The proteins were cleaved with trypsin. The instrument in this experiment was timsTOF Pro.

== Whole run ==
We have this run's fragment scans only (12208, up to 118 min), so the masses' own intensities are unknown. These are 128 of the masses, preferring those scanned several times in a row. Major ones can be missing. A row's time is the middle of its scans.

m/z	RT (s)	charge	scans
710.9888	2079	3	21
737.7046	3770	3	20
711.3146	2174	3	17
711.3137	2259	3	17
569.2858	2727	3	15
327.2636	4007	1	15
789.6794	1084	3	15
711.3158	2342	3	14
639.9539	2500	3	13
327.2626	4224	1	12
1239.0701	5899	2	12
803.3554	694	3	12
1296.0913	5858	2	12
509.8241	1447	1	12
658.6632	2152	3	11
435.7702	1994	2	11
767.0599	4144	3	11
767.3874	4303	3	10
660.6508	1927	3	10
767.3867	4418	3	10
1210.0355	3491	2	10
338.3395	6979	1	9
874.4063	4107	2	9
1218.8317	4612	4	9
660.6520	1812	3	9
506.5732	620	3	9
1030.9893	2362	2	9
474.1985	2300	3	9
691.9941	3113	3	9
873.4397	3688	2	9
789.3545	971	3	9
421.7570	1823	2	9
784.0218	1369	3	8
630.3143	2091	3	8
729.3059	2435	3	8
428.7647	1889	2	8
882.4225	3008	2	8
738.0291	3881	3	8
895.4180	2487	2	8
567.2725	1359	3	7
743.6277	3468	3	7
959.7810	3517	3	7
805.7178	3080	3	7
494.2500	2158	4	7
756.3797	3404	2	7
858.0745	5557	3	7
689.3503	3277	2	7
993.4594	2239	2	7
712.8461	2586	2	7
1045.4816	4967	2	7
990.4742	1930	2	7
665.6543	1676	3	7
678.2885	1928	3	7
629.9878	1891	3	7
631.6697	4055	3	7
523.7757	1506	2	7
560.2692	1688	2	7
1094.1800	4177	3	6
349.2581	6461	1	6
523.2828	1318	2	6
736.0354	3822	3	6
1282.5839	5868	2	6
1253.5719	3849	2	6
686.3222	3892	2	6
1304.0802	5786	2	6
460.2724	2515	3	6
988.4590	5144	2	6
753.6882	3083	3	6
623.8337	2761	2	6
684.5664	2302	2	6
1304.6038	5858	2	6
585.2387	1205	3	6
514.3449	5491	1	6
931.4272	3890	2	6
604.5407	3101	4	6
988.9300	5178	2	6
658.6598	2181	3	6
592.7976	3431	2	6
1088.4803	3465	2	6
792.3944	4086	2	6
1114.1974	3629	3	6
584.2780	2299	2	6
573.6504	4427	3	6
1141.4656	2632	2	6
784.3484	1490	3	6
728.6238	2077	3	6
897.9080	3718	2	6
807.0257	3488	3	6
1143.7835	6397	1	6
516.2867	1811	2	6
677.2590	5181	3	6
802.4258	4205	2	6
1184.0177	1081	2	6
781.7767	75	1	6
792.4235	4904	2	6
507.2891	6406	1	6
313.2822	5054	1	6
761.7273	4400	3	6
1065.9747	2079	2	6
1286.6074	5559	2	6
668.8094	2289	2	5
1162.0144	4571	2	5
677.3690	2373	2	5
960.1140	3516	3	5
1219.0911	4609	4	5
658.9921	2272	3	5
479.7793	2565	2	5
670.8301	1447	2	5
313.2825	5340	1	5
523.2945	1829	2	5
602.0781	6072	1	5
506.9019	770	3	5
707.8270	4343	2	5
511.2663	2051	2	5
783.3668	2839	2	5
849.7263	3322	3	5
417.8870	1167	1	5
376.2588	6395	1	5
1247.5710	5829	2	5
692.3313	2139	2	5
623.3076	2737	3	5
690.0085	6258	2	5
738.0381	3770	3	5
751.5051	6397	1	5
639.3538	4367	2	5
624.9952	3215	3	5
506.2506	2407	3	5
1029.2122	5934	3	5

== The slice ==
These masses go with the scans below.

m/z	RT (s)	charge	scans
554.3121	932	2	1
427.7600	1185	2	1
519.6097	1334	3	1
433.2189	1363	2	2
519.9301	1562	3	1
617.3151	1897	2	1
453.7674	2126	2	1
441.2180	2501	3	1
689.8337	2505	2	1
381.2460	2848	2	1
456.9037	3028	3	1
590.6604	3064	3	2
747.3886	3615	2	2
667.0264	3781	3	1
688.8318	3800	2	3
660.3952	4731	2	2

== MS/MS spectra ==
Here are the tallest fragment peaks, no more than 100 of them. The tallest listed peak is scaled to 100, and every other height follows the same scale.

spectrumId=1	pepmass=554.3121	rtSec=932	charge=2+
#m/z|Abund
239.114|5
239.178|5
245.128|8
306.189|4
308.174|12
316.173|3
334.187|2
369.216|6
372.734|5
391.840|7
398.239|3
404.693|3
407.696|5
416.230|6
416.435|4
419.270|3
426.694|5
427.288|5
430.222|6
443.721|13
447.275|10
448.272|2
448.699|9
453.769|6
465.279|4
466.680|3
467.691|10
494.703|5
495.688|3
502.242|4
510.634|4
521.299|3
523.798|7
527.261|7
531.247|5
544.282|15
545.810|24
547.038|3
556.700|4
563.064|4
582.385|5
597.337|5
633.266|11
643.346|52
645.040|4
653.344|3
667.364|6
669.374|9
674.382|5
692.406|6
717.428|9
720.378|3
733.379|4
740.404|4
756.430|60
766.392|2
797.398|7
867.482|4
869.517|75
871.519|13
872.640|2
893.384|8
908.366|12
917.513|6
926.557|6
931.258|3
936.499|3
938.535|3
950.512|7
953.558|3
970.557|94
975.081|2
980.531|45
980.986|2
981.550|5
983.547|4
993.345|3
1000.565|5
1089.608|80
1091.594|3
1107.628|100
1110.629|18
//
Interpreted peaks: y4 = 416.23 | y5 = 544.28 | y6 = 643.35 | y7 = 756.43 | y8 = 869.52 | y9 = 970.56 | b2 = 239.11 | b4 = 465.28 | b6 = 692.41 | y2-NH3 = 245.13 | y5-NH3 = 527.26 | y9-NH3 = 953.56 | b3-H2O = 334.19 | b4-H2O = 447.28 | p-NH3^2 = 545.81 | p = 1107.63 | int TIIV = 427.29
Candidates:
  HTIIVQPGSR	99%

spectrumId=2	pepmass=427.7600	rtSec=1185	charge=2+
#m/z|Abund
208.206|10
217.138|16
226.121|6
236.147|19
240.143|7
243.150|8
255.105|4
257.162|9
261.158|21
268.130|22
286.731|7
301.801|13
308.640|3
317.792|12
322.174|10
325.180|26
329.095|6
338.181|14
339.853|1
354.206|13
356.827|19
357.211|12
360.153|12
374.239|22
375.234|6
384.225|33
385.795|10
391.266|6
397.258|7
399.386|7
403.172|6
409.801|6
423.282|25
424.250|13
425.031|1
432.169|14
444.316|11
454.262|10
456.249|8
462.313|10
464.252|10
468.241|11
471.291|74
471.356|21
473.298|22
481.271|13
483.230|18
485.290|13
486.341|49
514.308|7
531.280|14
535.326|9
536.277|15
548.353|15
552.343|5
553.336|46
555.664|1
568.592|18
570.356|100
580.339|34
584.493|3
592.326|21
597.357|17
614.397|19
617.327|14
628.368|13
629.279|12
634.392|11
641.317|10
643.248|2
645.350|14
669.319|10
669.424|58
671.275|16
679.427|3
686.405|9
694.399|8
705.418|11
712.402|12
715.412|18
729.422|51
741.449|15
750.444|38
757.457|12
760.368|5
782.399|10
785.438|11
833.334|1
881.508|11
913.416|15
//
Interpreted peaks: y2 = 261.16 | y3 = 374.24 | y4 = 471.29 | y4^2 = 236.15 | y5 = 570.36 | y6 = 669.42 | b4 = 384.23 | b5 = 481.27 | y3-NH3 = 357.21 | y4-NH3 = 454.26 | y5-NH3 = 553.34 | b3-NH3 = 268.13 | b5-NH3 = 464.25 | a3 = 257.16 | int VPIN = 424.25
Candidates:
  NAVVPINK	98%

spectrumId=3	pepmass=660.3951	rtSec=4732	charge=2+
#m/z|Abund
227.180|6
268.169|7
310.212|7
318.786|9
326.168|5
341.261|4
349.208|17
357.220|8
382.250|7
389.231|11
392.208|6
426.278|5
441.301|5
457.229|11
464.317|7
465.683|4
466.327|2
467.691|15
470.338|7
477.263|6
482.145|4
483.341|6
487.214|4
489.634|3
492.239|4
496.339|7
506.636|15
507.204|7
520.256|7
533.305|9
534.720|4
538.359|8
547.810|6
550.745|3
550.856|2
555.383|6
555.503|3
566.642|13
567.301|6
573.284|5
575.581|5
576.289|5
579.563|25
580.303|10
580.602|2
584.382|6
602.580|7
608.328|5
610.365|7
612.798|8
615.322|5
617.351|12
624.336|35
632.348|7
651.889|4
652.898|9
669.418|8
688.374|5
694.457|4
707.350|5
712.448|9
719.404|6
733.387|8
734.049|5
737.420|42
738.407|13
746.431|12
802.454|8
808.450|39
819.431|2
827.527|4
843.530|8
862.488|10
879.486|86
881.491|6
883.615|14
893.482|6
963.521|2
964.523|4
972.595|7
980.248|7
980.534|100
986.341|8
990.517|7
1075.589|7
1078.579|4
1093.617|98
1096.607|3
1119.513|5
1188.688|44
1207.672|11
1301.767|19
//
Interpreted peaks: y3 = 349.21 | y4 = 477.26 | y5 = 624.34 | y6 = 737.42 | y7 = 808.45 | y8 = 879.49 | y9 = 980.53 | y10 = 1093.62 | b4 = 441.30 | b8 = 843.53 | y6-H2O = 719.40 | y11-H2O = 1188.69 | p-NH3^2 = 651.89
Candidates:
  LLLTAALFQTTK	99%

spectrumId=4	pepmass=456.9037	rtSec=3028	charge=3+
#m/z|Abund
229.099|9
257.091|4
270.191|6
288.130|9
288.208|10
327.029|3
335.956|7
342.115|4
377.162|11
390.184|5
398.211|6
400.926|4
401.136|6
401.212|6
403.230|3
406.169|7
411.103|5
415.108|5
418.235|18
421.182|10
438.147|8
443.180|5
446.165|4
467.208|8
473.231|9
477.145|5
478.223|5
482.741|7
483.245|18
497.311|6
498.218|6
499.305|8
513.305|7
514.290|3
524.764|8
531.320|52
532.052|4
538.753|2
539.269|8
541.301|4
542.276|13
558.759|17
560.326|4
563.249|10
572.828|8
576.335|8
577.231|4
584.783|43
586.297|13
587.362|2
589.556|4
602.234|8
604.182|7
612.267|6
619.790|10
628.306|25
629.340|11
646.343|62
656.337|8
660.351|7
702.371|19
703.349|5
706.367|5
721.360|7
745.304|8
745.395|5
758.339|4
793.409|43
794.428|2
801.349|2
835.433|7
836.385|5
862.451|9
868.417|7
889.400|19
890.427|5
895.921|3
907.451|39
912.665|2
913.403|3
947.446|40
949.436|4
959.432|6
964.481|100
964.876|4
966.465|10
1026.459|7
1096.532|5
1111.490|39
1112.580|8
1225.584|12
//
Interpreted peaks: y3 = 418.24 | y4 = 531.32 | y5 = 646.34 | y6 = 793.41 | y7 = 907.45 | y8^2 = 482.74 | y10^2 = 584.78 | y3-NH3 = 401.21 | y4-H2O = 513.31 | y4-NH3 = 514.29 | y7-NH3 = 890.43 | y8-NH3 = 947.45 | y11-NH3^2 = 619.79 | int LR = 270.19
Candidates:
  LSGFGNFDLRDK	99%

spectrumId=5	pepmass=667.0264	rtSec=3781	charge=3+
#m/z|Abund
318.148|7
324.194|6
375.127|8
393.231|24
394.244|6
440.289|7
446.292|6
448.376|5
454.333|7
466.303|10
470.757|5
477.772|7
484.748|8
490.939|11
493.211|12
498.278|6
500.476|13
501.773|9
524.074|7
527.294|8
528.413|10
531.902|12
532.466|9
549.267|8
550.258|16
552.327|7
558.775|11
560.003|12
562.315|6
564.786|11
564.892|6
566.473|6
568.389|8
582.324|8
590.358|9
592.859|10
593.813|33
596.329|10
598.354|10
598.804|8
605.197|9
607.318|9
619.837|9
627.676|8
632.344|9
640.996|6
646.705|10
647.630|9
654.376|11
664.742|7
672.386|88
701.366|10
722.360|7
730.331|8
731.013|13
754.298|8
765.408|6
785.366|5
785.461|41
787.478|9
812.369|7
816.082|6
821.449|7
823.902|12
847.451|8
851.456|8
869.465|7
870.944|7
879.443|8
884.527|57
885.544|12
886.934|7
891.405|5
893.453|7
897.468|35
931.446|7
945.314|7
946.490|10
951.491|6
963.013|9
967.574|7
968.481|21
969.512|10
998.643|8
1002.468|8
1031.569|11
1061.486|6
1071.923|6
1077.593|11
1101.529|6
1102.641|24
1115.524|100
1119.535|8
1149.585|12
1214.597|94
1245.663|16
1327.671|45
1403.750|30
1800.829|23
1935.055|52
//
Interpreted peaks: y4 = 446.29 | y6 = 672.39 | y7 = 785.46 | y7^2 = 393.23 | y8 = 884.53 | y9 = 1031.57 | y13^2 = 701.37 | y16^2 = 879.44 | b5 = 598.35 | b8 = 897.47 | b9 = 968.48 | b9^2 = 484.75 | b10 = 1115.52 | b11 = 1214.60 | b12 = 1327.67 | y6-H2O = 654.38 | y9-CH4SO = 967.57 | y16-NH3^2 = 870.94 | b4-H2O = 466.30 | b7-NH3 = 765.41 | b10-H2O^2 = 549.27 | b11-H2O^2 = 598.80 | a8 = 869.47
Candidates:
  IKLENPSDAM(ox)VLPEVISK	90%

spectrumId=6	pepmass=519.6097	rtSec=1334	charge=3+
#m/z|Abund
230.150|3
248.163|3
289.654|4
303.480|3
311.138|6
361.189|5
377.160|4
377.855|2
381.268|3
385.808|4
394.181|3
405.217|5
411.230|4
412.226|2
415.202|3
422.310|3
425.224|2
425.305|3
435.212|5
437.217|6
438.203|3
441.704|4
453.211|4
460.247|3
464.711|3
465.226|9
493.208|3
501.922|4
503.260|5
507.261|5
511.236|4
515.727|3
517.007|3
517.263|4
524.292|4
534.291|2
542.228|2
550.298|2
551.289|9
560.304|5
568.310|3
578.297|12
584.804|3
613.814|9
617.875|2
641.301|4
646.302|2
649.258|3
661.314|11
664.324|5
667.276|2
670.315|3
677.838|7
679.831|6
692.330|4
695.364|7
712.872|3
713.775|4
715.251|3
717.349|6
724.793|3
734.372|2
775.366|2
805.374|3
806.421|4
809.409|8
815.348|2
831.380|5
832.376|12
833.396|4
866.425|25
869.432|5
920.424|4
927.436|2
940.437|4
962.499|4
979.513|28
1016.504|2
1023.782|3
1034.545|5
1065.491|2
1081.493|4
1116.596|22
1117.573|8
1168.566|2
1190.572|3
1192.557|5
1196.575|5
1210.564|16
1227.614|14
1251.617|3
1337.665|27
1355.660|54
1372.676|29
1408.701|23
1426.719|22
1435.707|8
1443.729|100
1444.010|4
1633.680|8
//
Interpreted peaks: y2 = 248.16 | y3 = 411.23 | y6 = 695.36 | y7 = 809.41 | y7^2 = 405.22 | y8 = 866.43 | y9 = 979.51 | y10 = 1116.60 | y12 = 1372.68 | y13 = 1443.73 | b5 = 578.30 | b5^2 = 289.65 | b9^2 = 460.25 | b10^2 = 517.26 | y2-H2O = 230.15 | y9-NH3 = 962.50 | y11-NH3 = 1227.61 | y11-H2O^2 = 613.81 | y12-NH3 = 1355.66 | y12-H2O^2 = 677.84 | y13-NH3 = 1426.72 | b5-H2O = 560.30 | b10-NH3 = 1016.50 | int QQH = 394.18 | int QQHL = 507.26
Candidates:
  IAQQHLGNGNLYTK	99%

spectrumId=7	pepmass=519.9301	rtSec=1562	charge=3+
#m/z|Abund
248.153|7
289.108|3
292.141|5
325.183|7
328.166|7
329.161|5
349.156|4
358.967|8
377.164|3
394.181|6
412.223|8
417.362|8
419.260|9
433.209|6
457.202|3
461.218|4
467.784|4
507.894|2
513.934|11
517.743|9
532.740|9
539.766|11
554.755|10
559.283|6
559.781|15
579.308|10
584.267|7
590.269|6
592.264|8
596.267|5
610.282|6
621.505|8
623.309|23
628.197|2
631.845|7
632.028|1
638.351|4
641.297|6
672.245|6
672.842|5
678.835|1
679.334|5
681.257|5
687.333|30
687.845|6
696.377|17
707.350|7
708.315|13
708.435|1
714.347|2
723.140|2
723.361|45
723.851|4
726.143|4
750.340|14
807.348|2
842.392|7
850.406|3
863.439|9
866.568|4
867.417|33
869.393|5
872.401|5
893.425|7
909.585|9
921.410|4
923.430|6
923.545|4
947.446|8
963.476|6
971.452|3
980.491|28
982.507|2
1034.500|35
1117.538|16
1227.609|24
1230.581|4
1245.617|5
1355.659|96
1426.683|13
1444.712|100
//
Interpreted peaks: y5 = 638.35 | y8 = 867.42 | y9 = 980.49 | y10^2 = 559.28 | y11 = 1245.62 | y11^2 = 623.31 | y12^2 = 687.33 | y13 = 1444.71 | b8 = 863.44 | b10 = 1034.50 | y8-NH3 = 850.41 | y9-NH3 = 963.48 | y11-H2O = 1227.61 | y12-H2O = 1355.66 | y12-NH3^2 = 678.84 | y13-H2O = 1426.68 | y13-NH3^2 = 714.35 | p-H2O^3 = 513.93 | int QQH = 394.18
Candidates:
  IAQQHLGN(deam)GNLYTK	90%

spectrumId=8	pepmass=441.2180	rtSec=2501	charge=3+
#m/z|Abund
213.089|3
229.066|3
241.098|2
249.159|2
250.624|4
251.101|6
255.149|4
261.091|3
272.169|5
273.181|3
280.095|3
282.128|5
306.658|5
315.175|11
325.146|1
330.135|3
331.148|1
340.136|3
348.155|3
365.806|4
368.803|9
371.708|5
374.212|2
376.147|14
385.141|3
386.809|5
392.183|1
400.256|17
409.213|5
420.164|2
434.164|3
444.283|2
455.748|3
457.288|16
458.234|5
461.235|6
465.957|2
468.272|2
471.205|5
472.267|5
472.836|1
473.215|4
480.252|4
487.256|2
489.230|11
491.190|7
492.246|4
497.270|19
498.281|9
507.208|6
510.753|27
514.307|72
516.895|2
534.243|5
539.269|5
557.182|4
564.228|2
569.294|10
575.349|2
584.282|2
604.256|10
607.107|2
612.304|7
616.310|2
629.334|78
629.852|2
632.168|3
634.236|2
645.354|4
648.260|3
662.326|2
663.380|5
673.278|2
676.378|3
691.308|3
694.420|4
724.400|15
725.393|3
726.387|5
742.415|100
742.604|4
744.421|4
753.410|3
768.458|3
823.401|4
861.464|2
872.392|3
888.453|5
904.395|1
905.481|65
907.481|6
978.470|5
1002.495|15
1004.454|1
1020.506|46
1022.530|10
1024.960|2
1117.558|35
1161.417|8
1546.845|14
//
Interpreted peaks: y2 = 272.17 | y4 = 457.29 | y5 = 514.31 | y6 = 629.33 | y6^2 = 315.18 | y7 = 742.42 | y7^2 = 371.71 | y8 = 905.48 | y9 = 1020.51 | y9^2 = 510.75 | y10 = 1117.56 | y2-NH3 = 255.15 | y6-NH3 = 612.30 | y6-NH3^2 = 306.66 | y7-H2O = 724.40 | y7-NH3 = 725.39 | y8-NH3 = 888.45 | y9-H2O = 1002.50 | int PDY = 376.15 | int PDYL = 489.23 | int DYLD = 507.21 | int PDYLD = 604.26
Candidates:
  GFPDYLDGGKPR	99%

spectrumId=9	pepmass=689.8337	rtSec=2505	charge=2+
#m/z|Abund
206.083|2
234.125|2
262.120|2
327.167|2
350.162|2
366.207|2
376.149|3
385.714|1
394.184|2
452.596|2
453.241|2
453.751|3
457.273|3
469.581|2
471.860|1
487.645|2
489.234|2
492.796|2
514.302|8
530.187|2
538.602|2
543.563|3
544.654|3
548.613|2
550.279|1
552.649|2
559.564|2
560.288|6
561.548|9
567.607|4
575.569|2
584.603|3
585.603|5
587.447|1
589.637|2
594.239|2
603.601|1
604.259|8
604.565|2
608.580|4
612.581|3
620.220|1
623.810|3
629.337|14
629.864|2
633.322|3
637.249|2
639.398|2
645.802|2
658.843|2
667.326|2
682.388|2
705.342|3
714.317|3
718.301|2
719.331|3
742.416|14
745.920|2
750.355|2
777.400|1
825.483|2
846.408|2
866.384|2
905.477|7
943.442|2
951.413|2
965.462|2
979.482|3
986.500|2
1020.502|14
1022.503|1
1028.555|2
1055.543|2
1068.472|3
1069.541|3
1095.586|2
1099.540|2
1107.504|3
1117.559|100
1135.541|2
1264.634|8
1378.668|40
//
Against scan 8, this peptide measures about 57.02 Da heavier. The peaks in common include that scan's y5, y6, y7, y8, y9 and y10.
Interpreted peaks: y5 = 514.30 | y6 = 629.34 | y7 = 742.42 | y8 = 905.48 | y8^2 = 453.24 | y9 = 1020.50 | y10 = 1117.56 | y11 = 1264.63 | b2 = 262.12 | b5 = 637.25 | b6 = 750.36 | b10 = 1107.50 | y10-H2O = 1099.54 | y10-H2O^2 = 550.28 | y11-H2O^2 = 623.81 | a2 = 234.13 | p = 1378.67 | int PDY = 376.15 | int PDYL = 489.23 | int PDYLD = 604.26
Candidates:
  (cam)-GFPDYLDGGKPR	85%
  something else	15%

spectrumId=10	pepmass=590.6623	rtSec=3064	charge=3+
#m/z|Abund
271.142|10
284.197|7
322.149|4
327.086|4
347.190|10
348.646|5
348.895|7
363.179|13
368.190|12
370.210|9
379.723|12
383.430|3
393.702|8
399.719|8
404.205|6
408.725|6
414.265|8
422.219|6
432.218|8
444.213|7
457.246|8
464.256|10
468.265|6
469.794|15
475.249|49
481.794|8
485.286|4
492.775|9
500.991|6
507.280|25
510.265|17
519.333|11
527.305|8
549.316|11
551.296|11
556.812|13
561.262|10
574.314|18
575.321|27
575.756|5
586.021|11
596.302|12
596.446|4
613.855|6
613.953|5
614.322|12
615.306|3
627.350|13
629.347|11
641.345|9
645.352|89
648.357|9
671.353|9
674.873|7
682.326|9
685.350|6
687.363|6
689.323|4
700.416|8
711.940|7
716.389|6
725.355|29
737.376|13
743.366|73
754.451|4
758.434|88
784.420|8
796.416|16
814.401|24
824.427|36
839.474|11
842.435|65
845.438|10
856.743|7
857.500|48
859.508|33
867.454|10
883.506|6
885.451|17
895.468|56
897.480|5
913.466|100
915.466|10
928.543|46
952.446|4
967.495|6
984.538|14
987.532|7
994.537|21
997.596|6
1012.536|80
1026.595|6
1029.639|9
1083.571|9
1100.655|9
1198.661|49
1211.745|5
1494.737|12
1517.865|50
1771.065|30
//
Interpreted peaks: y3 = 347.19 | y4 = 404.21 | y5 = 475.25 | y6 = 574.31 | y7 = 645.35 | y8 = 758.43 | y8^2 = 379.72 | y9 = 857.50 | y10 = 928.54 | b5 = 615.31 | b6 = 743.37 | b7 = 842.44 | b8 = 913.47 | b8^2 = 457.25 | b9 = 1012.54 | b12^2 = 648.36 | y7-H2O = 627.35 | b4-H2O = 510.27 | b6-H2O = 725.36 | b6-H2O^2 = 363.18 | b7-H2O = 824.43 | b8-H2O = 895.47 | b9-H2O = 994.54 | b13-H2O^2 = 674.87 | a9 = 984.54 | int AVL = 284.20
Candidates:
  EELRSQVAVLAVAGAEK	99%

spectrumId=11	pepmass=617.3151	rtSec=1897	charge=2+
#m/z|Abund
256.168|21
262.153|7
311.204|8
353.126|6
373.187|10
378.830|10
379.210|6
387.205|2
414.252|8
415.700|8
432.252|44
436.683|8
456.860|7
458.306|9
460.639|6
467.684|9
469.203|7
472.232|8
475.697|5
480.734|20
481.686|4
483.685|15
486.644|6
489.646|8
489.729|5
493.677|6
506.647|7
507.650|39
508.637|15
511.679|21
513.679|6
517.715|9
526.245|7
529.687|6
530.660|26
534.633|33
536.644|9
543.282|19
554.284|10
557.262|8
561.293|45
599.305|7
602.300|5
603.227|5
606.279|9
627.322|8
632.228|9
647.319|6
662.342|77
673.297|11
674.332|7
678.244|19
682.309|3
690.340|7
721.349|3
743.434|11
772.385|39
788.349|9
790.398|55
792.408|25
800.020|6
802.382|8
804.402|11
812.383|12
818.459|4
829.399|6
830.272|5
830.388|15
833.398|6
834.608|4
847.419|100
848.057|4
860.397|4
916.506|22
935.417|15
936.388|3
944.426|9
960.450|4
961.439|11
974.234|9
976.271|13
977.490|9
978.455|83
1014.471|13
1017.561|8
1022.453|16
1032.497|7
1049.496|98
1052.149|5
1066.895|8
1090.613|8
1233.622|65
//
Interpreted peaks: y2 = 262.15 | y4 = 432.25 | y5 = 561.29 | y6 = 662.34 | y7 = 790.40 | y8 = 847.42 | y9 = 978.46 | y9^2 = 489.73 | y10 = 1049.50 | b3 = 256.17 | b4 = 387.21 | b8 = 802.38 | y5-H2O = 543.28 | y7-H2O = 772.39 | y8-H2O = 829.40 | y8-NH3 = 830.39 | y8-NH3^2 = 415.70 | y9-H2O = 960.45 | y9-NH3 = 961.44 | y9-H2O^2 = 480.73 | p = 1233.62 | int IAMG = 373.19
Candidates:
  AIAMGQTEGLSR	99%

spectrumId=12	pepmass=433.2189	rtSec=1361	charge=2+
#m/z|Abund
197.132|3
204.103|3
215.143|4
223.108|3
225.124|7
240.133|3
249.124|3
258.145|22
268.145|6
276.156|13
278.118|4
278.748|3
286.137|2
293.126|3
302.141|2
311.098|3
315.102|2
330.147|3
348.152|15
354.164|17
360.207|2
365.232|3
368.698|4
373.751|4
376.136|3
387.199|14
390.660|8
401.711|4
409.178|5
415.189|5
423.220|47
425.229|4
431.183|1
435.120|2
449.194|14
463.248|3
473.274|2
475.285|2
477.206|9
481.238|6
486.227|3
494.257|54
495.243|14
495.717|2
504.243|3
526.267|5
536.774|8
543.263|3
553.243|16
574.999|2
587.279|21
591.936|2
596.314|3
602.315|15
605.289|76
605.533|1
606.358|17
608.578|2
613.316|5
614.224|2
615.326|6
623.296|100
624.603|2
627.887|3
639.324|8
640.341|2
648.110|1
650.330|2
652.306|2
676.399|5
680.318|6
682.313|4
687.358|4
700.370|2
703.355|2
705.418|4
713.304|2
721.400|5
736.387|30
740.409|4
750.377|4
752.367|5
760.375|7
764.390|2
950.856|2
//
Interpreted peaks: y2 = 276.16 | y3 = 423.22 | y4 = 494.26 | y5 = 623.30 | y6 = 736.39 | y6^2 = 368.70 | y2-H2O = 258.15 | y5-H2O = 605.29 | b2-H2O = 225.12 | b3-H2O = 354.16 | a2 = 215.14 | int EAF = 348.15
Candidates:
  EIEAFEK	98%

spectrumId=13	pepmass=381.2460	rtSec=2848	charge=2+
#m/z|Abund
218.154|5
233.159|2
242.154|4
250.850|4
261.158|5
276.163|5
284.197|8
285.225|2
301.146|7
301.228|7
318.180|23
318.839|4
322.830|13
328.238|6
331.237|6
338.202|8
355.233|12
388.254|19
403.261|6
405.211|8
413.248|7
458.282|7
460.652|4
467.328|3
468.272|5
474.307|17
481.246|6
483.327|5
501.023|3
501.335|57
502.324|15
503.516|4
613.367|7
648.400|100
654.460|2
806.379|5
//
Interpreted peaks: y2 = 218.15 | y3 = 331.24 | y4 = 388.25 | y5 = 501.34 | y6 = 648.40 | b2 = 261.16 | b4-H2O = 413.25 | a2 = 233.16 | int LGL = 284.20 | int FLG = 318.18 | int LGLA = 355.23
Candidates:
  IFLGLAK	99%

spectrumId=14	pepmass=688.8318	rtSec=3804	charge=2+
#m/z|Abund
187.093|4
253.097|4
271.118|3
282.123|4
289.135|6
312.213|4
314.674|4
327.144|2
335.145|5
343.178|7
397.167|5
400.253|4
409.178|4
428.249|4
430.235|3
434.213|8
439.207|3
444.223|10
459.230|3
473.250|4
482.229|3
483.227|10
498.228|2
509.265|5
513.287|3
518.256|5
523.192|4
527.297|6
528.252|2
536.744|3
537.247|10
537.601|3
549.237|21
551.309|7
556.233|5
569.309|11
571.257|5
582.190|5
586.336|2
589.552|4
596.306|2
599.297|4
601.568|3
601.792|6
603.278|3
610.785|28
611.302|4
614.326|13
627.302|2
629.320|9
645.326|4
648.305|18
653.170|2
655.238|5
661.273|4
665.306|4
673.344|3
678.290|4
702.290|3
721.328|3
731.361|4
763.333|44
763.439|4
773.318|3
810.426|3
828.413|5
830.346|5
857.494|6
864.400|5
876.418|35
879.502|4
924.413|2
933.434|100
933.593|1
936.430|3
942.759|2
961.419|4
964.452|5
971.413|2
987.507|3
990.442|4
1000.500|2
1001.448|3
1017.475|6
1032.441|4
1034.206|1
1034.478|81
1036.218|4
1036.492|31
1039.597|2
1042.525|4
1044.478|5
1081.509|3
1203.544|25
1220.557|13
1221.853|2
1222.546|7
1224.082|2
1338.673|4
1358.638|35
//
Interpreted peaks: y2 = 335.15 | y3 = 434.21 | y4 = 549.24 | y5 = 648.31 | y6 = 763.33 | y7 = 876.42 | y8 = 933.43 | y9 = 1034.48 | y10 = 1220.56 | y10^2 = 610.79 | b3 = 343.18 | b4 = 444.22 | b6 = 614.33 | b8 = 828.41 | b10 = 1042.53 | y10-NH3 = 1203.54 | b5-H2O = 483.23 | b6-H2O = 596.31
Candidates:
  GVWTGLDVDVC(cam)R	99%

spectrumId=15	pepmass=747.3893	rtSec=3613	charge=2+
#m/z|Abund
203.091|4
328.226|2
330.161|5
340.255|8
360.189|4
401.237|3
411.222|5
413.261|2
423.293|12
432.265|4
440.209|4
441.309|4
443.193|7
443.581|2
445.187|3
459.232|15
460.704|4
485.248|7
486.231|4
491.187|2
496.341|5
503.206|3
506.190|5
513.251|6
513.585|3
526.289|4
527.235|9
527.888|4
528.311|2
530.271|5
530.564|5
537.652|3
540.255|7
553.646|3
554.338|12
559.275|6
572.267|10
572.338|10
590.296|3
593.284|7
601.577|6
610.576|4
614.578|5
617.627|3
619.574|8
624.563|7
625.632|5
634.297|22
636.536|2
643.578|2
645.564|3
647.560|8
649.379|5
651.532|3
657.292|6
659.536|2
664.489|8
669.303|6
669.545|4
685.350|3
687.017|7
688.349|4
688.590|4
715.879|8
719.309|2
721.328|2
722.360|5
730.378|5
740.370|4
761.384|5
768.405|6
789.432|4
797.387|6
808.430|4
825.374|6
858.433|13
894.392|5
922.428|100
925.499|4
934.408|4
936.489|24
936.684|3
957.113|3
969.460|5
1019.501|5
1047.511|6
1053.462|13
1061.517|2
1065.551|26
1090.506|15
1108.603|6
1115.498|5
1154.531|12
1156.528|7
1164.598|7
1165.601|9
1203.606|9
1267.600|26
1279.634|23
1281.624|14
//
Interpreted peaks: y7 = 825.37 | y8 = 922.43 | y9 = 1053.46 | y9^2 = 527.24 | y10 = 1154.53 | y11 = 1267.60 | y11^2 = 634.30 | b3 = 340.26 | b4 = 441.31 | b5 = 572.34 | y6-NH3 = 721.33 | y8-CH4SO = 858.43 | b4-H2O = 423.29 | b5-H2O = 554.34 | int PSSM(ox)S = 506.19
Candidates:
  LILTMPSSM(ox)SIER	90%

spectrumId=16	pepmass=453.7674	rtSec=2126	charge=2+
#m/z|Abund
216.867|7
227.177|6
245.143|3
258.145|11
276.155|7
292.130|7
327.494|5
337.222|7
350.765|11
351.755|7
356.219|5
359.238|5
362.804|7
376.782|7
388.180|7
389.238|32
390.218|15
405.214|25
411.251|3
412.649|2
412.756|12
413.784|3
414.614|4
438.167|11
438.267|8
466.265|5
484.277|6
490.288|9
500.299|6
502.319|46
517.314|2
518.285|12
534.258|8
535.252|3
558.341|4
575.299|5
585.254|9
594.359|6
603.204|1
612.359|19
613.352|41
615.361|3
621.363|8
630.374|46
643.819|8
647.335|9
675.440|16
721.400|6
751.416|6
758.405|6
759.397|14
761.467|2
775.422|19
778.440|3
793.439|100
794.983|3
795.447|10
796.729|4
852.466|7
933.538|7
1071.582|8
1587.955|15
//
Interpreted peaks: y2 = 276.16 | y3 = 389.24 | y4 = 502.32 | y5 = 630.37 | y6 = 793.44 | b3 = 405.21 | b4 = 518.29 | y2-H2O = 258.15 | y5-H2O = 612.36 | y5-NH3 = 613.35 | y6-H2O = 775.42 | b3-NH3 = 388.18 | int YQ = 292.13 | int ILE = 356.22 | int QILE = 484.28
Candidates:
  IYQILEK	99%

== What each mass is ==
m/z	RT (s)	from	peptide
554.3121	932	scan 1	HTIIVQPGSR
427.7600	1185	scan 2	NAVVPINK
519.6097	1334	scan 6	IAQQHLGNGNLYTK
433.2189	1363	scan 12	EIEAFEK
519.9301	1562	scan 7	IAQQHLGN(deam)GNLYTK
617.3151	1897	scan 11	AIAMGQTEGLSR
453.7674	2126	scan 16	IYQILEK
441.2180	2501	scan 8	GFPDYLDGGKPR
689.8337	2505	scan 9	(cam)-GFPDYLDGGKPR
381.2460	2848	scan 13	IFLGLAK
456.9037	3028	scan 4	LSGFGNFDLRDK
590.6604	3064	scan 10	EELRSQVAVLAVAGAEK
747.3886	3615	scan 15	LILTMPSSM(ox)SIER
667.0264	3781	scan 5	IKLENPSDAM(ox)VLPEVISK
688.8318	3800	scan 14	GVWTGLDVDVC(cam)R
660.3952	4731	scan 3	LLLTAALFQTTK